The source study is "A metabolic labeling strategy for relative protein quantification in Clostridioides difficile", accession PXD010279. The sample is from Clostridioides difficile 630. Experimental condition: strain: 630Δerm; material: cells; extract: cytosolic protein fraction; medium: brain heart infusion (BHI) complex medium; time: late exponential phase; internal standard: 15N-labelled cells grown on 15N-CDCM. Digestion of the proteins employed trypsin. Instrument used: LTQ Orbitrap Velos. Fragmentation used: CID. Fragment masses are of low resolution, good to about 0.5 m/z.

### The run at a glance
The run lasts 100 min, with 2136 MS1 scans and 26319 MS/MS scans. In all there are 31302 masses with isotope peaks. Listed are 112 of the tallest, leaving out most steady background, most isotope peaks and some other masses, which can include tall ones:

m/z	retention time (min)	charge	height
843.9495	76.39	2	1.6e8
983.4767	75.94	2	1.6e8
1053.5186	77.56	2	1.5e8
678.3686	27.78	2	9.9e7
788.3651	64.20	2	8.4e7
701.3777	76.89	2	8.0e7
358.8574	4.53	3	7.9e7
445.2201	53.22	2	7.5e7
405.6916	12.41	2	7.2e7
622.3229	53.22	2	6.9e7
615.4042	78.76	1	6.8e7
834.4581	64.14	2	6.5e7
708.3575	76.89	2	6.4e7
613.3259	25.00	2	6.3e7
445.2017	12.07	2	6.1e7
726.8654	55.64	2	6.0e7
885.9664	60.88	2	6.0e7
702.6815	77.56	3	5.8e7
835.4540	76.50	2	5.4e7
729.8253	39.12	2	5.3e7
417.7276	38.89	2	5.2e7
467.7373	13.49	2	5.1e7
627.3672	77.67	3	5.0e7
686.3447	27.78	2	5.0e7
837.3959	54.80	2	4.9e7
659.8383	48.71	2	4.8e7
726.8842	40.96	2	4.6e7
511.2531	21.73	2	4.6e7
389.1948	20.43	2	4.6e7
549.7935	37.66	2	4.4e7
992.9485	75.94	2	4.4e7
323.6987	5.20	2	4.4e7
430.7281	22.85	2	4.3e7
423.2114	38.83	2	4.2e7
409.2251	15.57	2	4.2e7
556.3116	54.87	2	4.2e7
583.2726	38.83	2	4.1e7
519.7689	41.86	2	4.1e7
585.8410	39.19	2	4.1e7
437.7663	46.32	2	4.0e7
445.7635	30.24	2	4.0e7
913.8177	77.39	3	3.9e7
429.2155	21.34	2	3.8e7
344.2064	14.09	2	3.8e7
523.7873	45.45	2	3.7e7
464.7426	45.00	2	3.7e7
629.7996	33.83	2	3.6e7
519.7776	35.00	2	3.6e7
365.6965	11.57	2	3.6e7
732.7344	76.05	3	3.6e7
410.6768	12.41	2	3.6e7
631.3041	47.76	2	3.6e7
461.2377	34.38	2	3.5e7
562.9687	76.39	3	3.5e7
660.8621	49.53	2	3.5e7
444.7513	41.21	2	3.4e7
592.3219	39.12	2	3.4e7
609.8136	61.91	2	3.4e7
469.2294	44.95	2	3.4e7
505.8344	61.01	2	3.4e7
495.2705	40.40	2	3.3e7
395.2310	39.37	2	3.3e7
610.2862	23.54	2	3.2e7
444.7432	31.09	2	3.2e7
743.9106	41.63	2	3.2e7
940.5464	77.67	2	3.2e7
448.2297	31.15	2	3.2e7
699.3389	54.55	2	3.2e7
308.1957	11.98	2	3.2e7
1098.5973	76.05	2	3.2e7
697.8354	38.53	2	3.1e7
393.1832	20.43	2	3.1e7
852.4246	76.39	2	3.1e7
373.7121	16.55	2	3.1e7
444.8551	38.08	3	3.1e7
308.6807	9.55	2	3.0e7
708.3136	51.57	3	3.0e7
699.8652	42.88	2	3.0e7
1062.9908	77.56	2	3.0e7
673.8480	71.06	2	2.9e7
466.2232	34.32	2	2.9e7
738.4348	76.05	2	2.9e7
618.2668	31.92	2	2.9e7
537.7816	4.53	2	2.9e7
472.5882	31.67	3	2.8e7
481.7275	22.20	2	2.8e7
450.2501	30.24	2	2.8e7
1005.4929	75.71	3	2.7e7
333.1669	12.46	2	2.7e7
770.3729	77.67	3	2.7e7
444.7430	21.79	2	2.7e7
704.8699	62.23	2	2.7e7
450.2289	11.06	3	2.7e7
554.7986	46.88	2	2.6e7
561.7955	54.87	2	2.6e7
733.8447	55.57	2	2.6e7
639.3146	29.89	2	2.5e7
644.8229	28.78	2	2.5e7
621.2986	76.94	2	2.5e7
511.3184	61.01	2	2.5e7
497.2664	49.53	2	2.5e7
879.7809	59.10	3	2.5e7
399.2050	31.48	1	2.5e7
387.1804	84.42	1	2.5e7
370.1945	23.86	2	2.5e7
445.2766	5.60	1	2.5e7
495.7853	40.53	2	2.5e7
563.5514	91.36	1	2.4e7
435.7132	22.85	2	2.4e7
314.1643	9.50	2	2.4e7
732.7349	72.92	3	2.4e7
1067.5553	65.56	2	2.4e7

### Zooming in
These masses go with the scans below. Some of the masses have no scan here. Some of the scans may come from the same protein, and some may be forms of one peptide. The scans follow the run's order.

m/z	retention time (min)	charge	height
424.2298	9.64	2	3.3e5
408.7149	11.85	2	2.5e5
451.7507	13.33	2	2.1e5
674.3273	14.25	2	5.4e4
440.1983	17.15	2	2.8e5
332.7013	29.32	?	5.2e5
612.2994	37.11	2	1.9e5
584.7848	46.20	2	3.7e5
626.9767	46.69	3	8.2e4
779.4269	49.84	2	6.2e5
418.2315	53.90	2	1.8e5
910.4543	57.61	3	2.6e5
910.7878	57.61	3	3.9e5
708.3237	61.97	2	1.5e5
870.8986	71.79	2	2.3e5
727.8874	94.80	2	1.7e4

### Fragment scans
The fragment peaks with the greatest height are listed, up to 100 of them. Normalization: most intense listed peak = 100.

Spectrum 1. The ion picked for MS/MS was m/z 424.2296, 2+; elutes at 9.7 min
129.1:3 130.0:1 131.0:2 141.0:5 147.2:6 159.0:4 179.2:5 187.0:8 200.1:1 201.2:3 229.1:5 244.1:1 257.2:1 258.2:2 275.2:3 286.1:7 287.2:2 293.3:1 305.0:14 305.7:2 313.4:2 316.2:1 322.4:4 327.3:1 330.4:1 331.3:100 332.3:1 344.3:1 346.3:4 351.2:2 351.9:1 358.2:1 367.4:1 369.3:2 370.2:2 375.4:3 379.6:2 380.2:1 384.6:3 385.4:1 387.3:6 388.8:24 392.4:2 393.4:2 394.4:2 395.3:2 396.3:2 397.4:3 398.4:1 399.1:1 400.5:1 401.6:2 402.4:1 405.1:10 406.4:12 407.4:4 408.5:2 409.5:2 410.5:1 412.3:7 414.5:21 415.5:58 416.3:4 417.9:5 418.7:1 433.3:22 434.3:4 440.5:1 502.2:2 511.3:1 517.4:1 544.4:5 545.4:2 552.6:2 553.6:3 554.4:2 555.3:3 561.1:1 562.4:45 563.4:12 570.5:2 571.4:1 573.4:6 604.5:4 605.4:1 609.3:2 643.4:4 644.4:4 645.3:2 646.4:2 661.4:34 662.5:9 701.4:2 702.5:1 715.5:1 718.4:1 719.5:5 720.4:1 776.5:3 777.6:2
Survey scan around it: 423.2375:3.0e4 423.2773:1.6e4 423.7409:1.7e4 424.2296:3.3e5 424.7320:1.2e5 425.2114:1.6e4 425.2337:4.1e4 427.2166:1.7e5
Peptide: ADVESAKK (confident)
From: Cytosol non-specific dipeptidase (pepD, Q189Q4)
Identified fragments: y6²⁺ = 331.3 | precursor-H2O²⁺ = 415.5 | y5 = 562.4 | y6 = 661.4 | y7²⁺ = 388.8 | y4 = 433.3 | y5 13C = 563.4 | y6 13C = 662.5 | b2 = 187.0 | y1 = 147.2 | b6 = 573.4 | y5-H2O = 544.4 | y6-NH3 = 644.4 | y4 13C = 434.3 | y6-H2O = 643.4 | y3 = 346.3 | b6-H2O = 555.3 | y7 = 776.5 | y2 = 275.2 | y6-NH3 13C = 645.3 | b7 = 701.4 | y7 13C = 777.6 | b7 13C = 702.5

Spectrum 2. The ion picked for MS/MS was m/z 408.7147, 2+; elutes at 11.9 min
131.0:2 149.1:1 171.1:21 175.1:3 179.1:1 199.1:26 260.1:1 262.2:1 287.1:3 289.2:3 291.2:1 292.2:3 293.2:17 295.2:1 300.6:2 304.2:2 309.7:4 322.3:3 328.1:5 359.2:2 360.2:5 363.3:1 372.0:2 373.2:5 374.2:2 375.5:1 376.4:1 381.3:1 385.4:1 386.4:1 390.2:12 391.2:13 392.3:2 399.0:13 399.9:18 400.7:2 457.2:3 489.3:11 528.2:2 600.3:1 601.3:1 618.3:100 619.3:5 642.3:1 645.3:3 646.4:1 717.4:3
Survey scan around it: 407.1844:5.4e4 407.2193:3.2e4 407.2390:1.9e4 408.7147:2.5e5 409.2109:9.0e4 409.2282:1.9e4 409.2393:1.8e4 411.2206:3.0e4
Peptide: VVEEANR (confident)
From: Transcriptional regulator, LacI family (CD630_07760, Q189W9)
Identified fragments: y5 = 618.3 | b2 = 199.1 | a2 = 171.1 | precursor-H2O²⁺ = 399.9 | y4 = 489.3 | y5 13C = 619.3 | y3 = 360.2 | b3 = 328.1 | y5²⁺ = 309.7 | b4 = 457.2 | y6 = 717.4 | y1 = 175.1 | y2 = 289.2

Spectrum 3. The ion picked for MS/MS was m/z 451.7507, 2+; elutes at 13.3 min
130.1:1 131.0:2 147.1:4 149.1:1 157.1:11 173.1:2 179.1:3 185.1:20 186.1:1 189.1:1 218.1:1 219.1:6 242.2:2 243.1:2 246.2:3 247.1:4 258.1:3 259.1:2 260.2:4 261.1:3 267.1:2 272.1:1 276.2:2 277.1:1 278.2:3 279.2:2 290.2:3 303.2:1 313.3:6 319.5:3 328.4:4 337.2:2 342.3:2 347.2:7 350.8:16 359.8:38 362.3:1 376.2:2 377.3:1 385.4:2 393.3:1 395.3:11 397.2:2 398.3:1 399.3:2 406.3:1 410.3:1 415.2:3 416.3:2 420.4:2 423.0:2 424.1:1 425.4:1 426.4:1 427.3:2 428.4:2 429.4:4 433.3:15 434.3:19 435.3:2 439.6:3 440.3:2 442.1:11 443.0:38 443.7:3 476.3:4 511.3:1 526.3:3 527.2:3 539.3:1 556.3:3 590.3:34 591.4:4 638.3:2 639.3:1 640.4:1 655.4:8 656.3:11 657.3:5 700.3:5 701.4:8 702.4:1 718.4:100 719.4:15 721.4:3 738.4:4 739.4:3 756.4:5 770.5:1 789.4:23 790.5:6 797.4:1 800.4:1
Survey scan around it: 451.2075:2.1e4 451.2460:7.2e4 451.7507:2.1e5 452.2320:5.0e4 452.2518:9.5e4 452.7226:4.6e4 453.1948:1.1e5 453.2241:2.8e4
Peptide: LAQNETVK (confident)
From: Amidophosphoribosyltransferase (purF, Q18CV9)
Identified fragments: y6 = 718.4 | precursor-H2O²⁺ = 443.0 | y6²⁺ = 359.8 | y5 = 590.3 | y7 = 789.4 | b2 = 185.1 | y6-H2O²⁺ = 350.8 | y6 13C = 719.4 | a2 = 157.1 | y7²⁺ = 395.3 | y6-NH3 = 701.4 | y3 = 347.2 | b3 = 313.3 | y7 13C = 790.5 | y6-H2O = 700.3 | b7 = 756.4 | y5 13C = 591.4 | y4 = 476.3 | y1 = 147.1 | b7-H2O = 738.4 | y2 = 246.2 | b5 = 556.3 | b4 = 427.3 | y6-NH3 13C = 702.4

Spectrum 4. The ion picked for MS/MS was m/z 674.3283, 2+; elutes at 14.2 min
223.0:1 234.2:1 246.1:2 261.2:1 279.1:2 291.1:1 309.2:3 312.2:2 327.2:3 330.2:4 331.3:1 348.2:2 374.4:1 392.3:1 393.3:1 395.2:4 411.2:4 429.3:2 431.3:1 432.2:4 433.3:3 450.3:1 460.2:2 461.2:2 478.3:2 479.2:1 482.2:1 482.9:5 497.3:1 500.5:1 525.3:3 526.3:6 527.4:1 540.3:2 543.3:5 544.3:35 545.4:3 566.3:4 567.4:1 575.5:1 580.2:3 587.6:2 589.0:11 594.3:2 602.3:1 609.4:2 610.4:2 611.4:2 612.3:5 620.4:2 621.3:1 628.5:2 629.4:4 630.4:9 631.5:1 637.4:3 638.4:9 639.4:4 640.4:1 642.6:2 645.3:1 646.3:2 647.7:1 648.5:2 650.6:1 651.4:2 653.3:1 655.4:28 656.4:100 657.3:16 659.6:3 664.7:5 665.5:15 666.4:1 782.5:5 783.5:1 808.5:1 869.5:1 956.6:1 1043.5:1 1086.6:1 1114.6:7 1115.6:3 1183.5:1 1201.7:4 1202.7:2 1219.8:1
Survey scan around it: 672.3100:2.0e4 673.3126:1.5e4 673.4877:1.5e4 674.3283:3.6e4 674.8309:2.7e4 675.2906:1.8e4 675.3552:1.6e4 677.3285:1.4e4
Peptide: GNPDRIESSSASK (confident)
From: Glycine reductase complex component B gamma subunit (Selenocysteine) (grdB, Q185M3)
Identified fragments: precursor-H2O²⁺ = 665.5 | y11²⁺ = 589.0 | b11 = 1114.6 | b7 = 782.5 | y9²⁺ = 482.9 | b12 = 1201.7 | y6 = 566.3 | b11 13C = 1115.6 | b12 13C = 1202.7 | y5-H2O = 461.2 | b7 13C = 783.5 | y6 13C = 567.4

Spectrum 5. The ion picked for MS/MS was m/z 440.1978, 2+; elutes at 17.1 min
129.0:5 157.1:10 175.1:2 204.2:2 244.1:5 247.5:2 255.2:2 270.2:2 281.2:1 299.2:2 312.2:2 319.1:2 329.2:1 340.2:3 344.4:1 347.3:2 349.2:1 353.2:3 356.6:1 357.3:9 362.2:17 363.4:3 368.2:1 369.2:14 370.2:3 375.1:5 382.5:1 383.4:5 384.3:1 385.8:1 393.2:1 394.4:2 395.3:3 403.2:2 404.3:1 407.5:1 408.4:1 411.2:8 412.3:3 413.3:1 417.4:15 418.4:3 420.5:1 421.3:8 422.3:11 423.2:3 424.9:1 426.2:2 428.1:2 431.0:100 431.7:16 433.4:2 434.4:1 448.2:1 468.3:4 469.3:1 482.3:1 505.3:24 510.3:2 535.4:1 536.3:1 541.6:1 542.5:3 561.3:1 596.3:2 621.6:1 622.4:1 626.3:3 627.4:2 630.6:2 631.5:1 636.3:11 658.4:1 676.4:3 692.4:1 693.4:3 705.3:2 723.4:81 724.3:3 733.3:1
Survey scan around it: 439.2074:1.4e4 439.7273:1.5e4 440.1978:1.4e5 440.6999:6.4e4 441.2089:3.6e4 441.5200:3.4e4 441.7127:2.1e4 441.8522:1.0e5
Peptide: GVSMGEDGK (confident)
From: 4-hydroxybutyrate CoA transferase (cat2, Q185L2)
Identified fragments: precursor-H2O²⁺ = 431.0 | y7 = 723.4 | y5 = 505.3 | y7²⁺ = 362.2 | y6 = 636.3 | b2 = 157.1 | b4-H2O = 357.3 | b3 = 244.1 | b4 = 375.1 | b7 = 676.4 | y7 13C = 724.3

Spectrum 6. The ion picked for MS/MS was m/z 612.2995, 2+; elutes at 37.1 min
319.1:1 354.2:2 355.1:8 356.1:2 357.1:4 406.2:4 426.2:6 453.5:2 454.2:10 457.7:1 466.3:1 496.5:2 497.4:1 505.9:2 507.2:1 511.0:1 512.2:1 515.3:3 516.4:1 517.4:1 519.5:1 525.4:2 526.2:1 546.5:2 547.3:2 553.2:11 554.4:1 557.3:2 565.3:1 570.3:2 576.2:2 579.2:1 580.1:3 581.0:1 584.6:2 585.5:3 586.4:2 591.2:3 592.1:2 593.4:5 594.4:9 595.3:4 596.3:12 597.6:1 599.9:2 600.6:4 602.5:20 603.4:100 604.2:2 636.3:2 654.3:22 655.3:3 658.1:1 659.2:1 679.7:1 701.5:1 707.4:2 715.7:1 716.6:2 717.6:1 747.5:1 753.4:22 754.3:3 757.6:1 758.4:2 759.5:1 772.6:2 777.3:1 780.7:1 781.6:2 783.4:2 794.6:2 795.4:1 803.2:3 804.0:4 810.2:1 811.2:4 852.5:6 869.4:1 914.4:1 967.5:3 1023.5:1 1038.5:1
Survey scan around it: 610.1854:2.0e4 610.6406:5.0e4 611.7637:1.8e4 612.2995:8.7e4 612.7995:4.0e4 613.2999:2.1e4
Peptide: QGADVVTFSGDK (confident)
From: L-seryl-tRNA(Sec) selenium transferase (selA, Q182I2)
Identified fragments: precursor-H2O²⁺ = 603.4 | y6 = 654.3 | y7 = 753.4 | y5 = 553.2 | b5-NH3 = 454.2 | b4-NH3 = 355.1 | y8 = 852.5 | y4 = 406.2 | y7 13C = 754.3 | y9 = 967.5 | y6 13C = 655.3 | b4-NH3 13C = 356.1 | y5 13C = 554.4

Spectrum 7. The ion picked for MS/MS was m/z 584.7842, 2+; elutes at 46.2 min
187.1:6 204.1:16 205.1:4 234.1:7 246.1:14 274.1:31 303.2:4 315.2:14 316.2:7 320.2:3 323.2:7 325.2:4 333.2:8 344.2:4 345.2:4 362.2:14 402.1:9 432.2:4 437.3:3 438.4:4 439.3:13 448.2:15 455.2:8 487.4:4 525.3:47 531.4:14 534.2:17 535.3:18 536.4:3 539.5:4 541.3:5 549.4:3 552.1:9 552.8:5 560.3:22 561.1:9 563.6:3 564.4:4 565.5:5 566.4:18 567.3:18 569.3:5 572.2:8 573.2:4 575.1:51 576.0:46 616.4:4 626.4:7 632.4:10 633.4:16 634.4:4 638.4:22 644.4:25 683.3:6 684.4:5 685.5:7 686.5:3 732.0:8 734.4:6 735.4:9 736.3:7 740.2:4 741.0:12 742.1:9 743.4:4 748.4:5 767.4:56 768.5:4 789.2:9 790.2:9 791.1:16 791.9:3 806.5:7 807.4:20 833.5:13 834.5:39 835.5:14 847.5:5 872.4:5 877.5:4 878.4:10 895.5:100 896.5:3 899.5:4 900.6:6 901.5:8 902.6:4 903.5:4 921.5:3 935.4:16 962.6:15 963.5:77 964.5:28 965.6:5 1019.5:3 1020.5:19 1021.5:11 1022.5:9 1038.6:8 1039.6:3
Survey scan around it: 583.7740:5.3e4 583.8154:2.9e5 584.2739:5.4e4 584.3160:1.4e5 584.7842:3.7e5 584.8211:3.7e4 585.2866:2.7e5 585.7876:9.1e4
Peptide: SWQELYQSK (confident)
From: 4-hydroxybutyrate CoA transferase (cat2, Q185L2)
Identified fragments: y7 = 895.5 | y6 = 767.4 | y4 = 525.3 | b2 = 274.1 | b5 = 644.4 | y5 = 638.4 | b6 = 807.4 | b7 = 935.4 | y7²⁺ = 448.2 | a2 = 246.1 | y3 = 362.2 | b4 = 531.4 | y7-NH3 = 878.4 | b3 = 402.1 | y2 = 234.1 | y8²⁺ = 541.3 | y7-H2O = 877.5 | y3-H2O = 344.2 | y6 13C = 768.5 | y7 13C = 896.5

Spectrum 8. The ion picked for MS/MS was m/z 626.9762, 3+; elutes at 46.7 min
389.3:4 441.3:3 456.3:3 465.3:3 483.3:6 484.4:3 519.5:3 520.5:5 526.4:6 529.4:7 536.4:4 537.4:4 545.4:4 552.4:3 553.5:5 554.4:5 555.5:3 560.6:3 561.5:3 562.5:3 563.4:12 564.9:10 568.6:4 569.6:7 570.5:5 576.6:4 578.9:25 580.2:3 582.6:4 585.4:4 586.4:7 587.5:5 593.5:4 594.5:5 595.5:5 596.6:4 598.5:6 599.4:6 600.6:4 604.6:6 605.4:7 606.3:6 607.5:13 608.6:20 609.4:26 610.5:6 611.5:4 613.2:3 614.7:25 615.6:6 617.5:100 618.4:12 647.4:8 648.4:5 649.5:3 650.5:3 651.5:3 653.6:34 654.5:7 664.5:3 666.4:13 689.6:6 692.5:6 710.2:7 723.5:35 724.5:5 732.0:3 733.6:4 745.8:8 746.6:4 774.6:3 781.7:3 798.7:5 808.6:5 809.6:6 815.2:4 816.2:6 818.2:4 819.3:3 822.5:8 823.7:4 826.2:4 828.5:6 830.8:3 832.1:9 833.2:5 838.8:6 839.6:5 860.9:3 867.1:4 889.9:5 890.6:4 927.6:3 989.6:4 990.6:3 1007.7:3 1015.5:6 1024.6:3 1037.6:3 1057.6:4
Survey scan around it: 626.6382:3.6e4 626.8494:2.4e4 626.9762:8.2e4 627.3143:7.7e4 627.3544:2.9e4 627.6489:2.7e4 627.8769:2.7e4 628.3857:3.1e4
Peptide: NKDIDEITQVGGGYNQK (confident)
From: Cell surface peptidase, M4 family-cwp20 (cwp21, Q181V6)
Identified fragments: y7 = 723.5 | y5 = 609.4 | b10²⁺ = 578.9 | y6 = 666.4 | b11²⁺ = 607.5 | y8 = 822.5 | b14²⁺ = 745.8 | b5 = 586.4 | b7 = 828.5 | y5 13C = 610.5 | y7 13C = 724.5 | b9 = 1057.6 | y3 = 389.3 | y8 13C = 823.7 | y4 = 552.4

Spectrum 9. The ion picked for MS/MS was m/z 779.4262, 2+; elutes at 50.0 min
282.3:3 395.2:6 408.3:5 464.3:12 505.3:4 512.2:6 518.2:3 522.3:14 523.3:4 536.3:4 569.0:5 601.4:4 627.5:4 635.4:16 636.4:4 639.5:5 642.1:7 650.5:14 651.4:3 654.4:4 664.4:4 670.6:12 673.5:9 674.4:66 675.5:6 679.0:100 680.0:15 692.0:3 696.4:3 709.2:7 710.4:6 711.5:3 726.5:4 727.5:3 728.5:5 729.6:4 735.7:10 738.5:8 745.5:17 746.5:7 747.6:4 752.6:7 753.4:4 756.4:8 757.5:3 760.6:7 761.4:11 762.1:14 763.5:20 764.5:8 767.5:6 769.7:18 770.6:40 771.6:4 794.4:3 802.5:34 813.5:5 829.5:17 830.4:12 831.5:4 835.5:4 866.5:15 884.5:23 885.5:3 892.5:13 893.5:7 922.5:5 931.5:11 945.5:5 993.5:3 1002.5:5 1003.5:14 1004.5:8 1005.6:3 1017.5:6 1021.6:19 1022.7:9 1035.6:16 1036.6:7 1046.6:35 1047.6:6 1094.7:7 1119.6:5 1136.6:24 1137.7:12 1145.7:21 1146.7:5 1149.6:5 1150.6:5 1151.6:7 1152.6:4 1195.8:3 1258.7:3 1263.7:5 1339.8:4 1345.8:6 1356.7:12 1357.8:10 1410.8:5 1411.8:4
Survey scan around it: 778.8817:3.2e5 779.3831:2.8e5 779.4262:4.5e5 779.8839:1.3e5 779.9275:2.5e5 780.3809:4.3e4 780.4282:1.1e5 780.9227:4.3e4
Peptide: IVSIVDEGAPITTSR (confident)
From: 4-hydroxybutyrate CoA transferase (cat2, Q185L2)
Identified fragments: y6 = 674.4 | precursor-H2O²⁺ = 770.6 | y10 = 1046.6 | y8 = 802.5 | b9 = 884.5 | y11 = 1145.7 | y7 = 745.5 | b9-H2O = 866.5 | y4 = 464.3 | y9 = 931.5 | y13²⁺ = 673.5 | b7-H2O = 738.5 | b7 = 756.4 | y7 13C = 746.5 | b11 = 1094.7 | y6 13C = 675.5 | y10 13C = 1047.6 | y13 = 1345.8 | b4-H2O = 395.2 | b8 = 813.5 | y11 13C = 1146.7 | b6 = 627.5 | b3-H2O = 282.3 | b7 13C = 757.5 | b12 = 1195.8 | y12 = 1258.7 | b9 13C = 885.5

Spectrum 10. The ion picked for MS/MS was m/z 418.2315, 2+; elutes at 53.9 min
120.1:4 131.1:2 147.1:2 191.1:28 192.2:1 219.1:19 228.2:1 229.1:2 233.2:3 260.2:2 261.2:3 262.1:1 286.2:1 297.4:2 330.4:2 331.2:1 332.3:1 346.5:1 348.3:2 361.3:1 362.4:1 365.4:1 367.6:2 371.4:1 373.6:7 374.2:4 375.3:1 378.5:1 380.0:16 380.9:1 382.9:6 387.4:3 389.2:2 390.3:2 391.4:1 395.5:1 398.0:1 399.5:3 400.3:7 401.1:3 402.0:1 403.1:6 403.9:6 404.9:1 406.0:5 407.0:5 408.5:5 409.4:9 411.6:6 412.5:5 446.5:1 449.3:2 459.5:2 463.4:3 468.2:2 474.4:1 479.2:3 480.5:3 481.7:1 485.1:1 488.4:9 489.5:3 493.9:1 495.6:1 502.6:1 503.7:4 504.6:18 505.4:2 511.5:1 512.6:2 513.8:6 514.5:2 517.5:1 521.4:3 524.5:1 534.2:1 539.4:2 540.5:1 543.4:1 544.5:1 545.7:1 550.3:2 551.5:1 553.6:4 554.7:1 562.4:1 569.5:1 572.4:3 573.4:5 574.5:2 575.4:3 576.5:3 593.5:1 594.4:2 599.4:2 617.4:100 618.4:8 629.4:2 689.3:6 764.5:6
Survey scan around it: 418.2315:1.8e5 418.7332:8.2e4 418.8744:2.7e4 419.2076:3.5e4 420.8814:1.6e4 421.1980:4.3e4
Peptide: AFEDILK (confident)
From: Cell surface peptidase, M4 family-cwp20 (cwp21, Q181V6)
Identified fragments: y5 = 617.4 | a2 = 191.1 | b2 = 219.1 | precursor-H2O²⁺ = 409.4 | y4 = 488.4 | y5 13C = 618.4 | y6 = 764.5 | b6 = 689.3 | imm. F = 120.1 | b4 = 463.4 | y4 13C = 489.5 | y2 = 260.2 | b3 = 348.3

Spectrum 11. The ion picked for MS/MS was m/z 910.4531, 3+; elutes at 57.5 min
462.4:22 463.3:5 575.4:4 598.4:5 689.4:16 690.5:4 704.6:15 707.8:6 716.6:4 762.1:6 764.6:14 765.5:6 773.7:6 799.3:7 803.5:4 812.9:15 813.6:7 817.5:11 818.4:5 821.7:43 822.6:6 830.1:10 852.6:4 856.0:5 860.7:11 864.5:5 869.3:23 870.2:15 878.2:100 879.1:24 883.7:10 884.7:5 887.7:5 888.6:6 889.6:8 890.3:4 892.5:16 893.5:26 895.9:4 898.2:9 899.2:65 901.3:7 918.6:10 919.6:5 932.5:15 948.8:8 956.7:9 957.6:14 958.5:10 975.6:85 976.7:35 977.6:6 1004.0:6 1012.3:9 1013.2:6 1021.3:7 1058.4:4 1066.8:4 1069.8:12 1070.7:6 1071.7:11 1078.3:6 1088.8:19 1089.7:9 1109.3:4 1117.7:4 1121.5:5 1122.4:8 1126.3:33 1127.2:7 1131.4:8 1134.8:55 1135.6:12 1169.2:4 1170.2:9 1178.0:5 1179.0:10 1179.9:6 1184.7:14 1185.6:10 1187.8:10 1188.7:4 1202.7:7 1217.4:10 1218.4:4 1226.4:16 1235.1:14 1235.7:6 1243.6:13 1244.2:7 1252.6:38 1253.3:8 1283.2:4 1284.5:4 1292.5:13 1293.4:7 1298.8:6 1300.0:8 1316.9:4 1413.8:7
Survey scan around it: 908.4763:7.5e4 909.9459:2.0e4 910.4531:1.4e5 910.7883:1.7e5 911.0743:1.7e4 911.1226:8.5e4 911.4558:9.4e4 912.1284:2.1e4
Peptide: IIEIEKDDDLNDNNLGTQNISLDK (confident)
From: Cell surface peptidase, M4 family-cwp20 (cwp21, Q181V6)
Identified fragments: b15²⁺ = 878.2 | y9 = 975.6 | b20²⁺ = 1134.8 | b14²⁺ = 821.7 | y22²⁺ = 1252.6 | y9 13C = 976.7 | y4 = 462.4 | y10 = 1088.8 | y6 = 689.4 | b13²⁺ or y14-H2O²⁺ = 764.6 | b22²⁺ = 1235.1 | b10 = 1184.7 | b23²⁺ = 1292.5 | y7 = 817.5 | b9 or y10-NH3 = 1071.7 | b10 13C = 1185.6 | y21²⁺ = 1187.8 | y15²⁺ = 830.1 | y8 = 918.6 | y10 13C = 1089.7 | b18-H2O²⁺ = 1012.3 | b8 = 956.7 | b12 = 1413.8 | y11 = 1202.7 | y14²⁺ = 773.7 | b11 = 1298.8 | y4 13C = 463.3 | y8 13C = 919.6 | y16²⁺ = 887.7 | b5 = 598.4 | y7 13C = 818.4 | y13²⁺ = 716.6 | y6 13C = 690.5 | y5 = 575.4 | y12 = 1316.9 | y19²⁺ = 1066.8

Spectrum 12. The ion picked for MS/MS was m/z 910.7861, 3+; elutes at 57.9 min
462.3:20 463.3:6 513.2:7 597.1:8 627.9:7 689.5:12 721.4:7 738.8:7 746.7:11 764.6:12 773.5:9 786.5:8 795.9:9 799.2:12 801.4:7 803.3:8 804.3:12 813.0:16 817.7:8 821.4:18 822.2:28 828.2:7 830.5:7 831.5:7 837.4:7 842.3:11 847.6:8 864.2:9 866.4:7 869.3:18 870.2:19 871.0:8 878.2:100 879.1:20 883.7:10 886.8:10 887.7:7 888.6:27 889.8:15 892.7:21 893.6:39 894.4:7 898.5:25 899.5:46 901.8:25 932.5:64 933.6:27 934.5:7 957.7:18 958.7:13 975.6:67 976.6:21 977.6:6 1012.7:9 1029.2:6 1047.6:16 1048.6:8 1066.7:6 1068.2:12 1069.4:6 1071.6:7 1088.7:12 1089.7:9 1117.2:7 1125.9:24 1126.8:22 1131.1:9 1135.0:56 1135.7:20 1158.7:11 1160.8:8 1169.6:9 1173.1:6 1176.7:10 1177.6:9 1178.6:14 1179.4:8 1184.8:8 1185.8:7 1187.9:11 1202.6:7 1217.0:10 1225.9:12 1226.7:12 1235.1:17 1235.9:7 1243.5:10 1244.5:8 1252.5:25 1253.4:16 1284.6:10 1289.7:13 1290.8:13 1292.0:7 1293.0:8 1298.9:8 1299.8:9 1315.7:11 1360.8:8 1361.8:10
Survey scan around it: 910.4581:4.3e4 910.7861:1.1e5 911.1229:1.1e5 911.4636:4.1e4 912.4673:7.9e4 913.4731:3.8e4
Peptide: IIEIEKDDDLN[+0.9840]DNNLGTQNISLDK (possible); alternatively IIEIEKDDDLNDN[+0.9840]NLGTQNISLDK (unlikely); alternatively IIEIEKDDDLNDNNLGTQNISLDK via the M+1 peak (unlikely); alternatively IIEIEKDDDLNDNN[+0.9840]LGTQNISLDK (unlikely)
From: Cell surface peptidase, M4 family-cwp20 (cwp21, Q181V6)
Identified fragments for the leading candidate: b15²⁺ = 878.2 | y9 = 975.6 | b20²⁺ = 1135.0 | y22²⁺ = 1252.5 | y9 13C = 976.6 | y4 = 462.3 | b17²⁺ = 957.7 | b22²⁺ = 1235.1 | b21²⁺ = 1178.6 | y6 = 689.5 | y10 = 1088.7 | y10 13C = 1089.7 | y15²⁺ = 830.5 | y11 = 1202.6 | y4 13C = 463.3

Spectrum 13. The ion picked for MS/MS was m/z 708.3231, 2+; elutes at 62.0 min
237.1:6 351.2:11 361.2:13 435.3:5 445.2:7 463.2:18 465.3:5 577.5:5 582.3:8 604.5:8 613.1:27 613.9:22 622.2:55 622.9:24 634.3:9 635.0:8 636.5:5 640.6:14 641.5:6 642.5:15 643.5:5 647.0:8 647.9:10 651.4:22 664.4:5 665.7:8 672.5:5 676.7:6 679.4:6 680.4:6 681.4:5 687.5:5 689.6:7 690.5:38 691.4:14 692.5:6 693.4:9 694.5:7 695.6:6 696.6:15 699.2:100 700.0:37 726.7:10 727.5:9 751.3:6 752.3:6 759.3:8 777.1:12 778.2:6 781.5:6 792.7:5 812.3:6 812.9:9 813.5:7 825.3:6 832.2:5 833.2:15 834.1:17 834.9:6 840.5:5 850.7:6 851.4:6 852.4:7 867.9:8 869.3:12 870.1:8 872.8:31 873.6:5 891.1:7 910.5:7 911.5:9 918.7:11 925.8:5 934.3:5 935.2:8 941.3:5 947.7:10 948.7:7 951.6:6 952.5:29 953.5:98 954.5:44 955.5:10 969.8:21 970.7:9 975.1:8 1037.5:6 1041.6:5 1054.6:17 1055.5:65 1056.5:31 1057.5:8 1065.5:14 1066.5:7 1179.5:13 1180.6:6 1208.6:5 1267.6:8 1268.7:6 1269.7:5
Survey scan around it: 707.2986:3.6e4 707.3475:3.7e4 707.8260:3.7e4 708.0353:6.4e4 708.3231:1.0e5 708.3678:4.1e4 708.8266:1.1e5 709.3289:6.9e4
Peptide: none found

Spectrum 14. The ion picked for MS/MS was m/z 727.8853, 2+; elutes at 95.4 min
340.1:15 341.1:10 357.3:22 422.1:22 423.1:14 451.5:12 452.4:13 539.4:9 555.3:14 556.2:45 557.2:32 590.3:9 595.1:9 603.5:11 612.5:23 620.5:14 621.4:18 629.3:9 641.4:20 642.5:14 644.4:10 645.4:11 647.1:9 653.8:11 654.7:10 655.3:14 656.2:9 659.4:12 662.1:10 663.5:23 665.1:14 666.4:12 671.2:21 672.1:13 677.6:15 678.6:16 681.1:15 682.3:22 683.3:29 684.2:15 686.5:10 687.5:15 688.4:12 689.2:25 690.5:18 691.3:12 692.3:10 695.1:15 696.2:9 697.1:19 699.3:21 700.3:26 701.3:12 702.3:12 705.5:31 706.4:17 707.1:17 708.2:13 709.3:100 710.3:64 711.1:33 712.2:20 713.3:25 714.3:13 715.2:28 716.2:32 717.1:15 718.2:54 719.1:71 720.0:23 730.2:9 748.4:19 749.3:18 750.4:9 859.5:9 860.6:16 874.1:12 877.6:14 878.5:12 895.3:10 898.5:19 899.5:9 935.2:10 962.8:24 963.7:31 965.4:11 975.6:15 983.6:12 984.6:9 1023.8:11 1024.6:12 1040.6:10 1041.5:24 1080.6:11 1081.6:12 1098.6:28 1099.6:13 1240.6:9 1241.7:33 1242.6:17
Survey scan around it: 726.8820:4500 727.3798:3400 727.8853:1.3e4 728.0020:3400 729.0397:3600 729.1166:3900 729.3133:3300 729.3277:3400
Peptide: NVEHDFLKDPIK (confident)
From: Cytosol non-specific dipeptidase (pepD, Q189Q4)
Identified fragments: precursor-H2O²⁺ = 719.1 | y10 = 1241.7 | b9 = 1098.6 | y6 = 713.3 | y3 = 357.3 | y10 13C = 1242.6 | y7 = 860.6 | y8 = 975.6 | b9 13C = 1099.6 | y6 13C = 714.3 | b8 = 983.6 | b9-H2O = 1080.6 | b8-H2O = 965.4 | b8 13C = 984.6 | b5 = 595.1

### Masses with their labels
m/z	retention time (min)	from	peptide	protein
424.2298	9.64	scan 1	ADVESAKK	pepD
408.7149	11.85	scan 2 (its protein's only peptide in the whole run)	VVEEANR	Transcriptional regulator, LacI family (Q189W9) (rests on one peptide)
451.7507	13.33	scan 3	LAQNETVK	purF
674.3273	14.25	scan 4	GNPDRIESSSASK	grdB
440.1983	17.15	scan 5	GVSMGEDGK	cat2
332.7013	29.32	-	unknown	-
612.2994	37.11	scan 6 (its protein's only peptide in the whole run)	QGADVVTFSGDK	selA (rests on one peptide)
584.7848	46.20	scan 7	SWQELYQSK	cat2
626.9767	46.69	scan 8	NKDIDEITQVGGGYNQK	cwp21
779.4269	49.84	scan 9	IVSIVDEGAPITTSR	cat2
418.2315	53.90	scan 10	AFEDILK	cwp21
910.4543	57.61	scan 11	IIEIEKDDDLNDNNLGTQNISLDK	cwp21
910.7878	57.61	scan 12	IIEIEKDDDLN[+0.9840]DNNLGTQNISLDK (modification uncertain)	cwp21
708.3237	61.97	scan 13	unknown	-
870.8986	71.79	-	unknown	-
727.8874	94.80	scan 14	NVEHDFLKDPIK	pepD

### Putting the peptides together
- Scans 1 and 14: 2 peptides of Cytosol non-specific dipeptidase (pepD, Q189Q4). These scans cover residues 87-98 and 270-277 of its 483 residues.
- Scans 5, 7 and 9: 3 peptides of 4-hydroxybutyrate CoA transferase (cat2, Q185L2). These scans cover residues 2-10, 342-350 and 370-384 of its 435 residues.
- Scans 8, 10, 11 and 12: 3 peptides of Cell surface peptidase, M4 family-cwp20 (cwp21, Q181V6). These scans cover residues 302-325 and 390-413 of its 550 residues.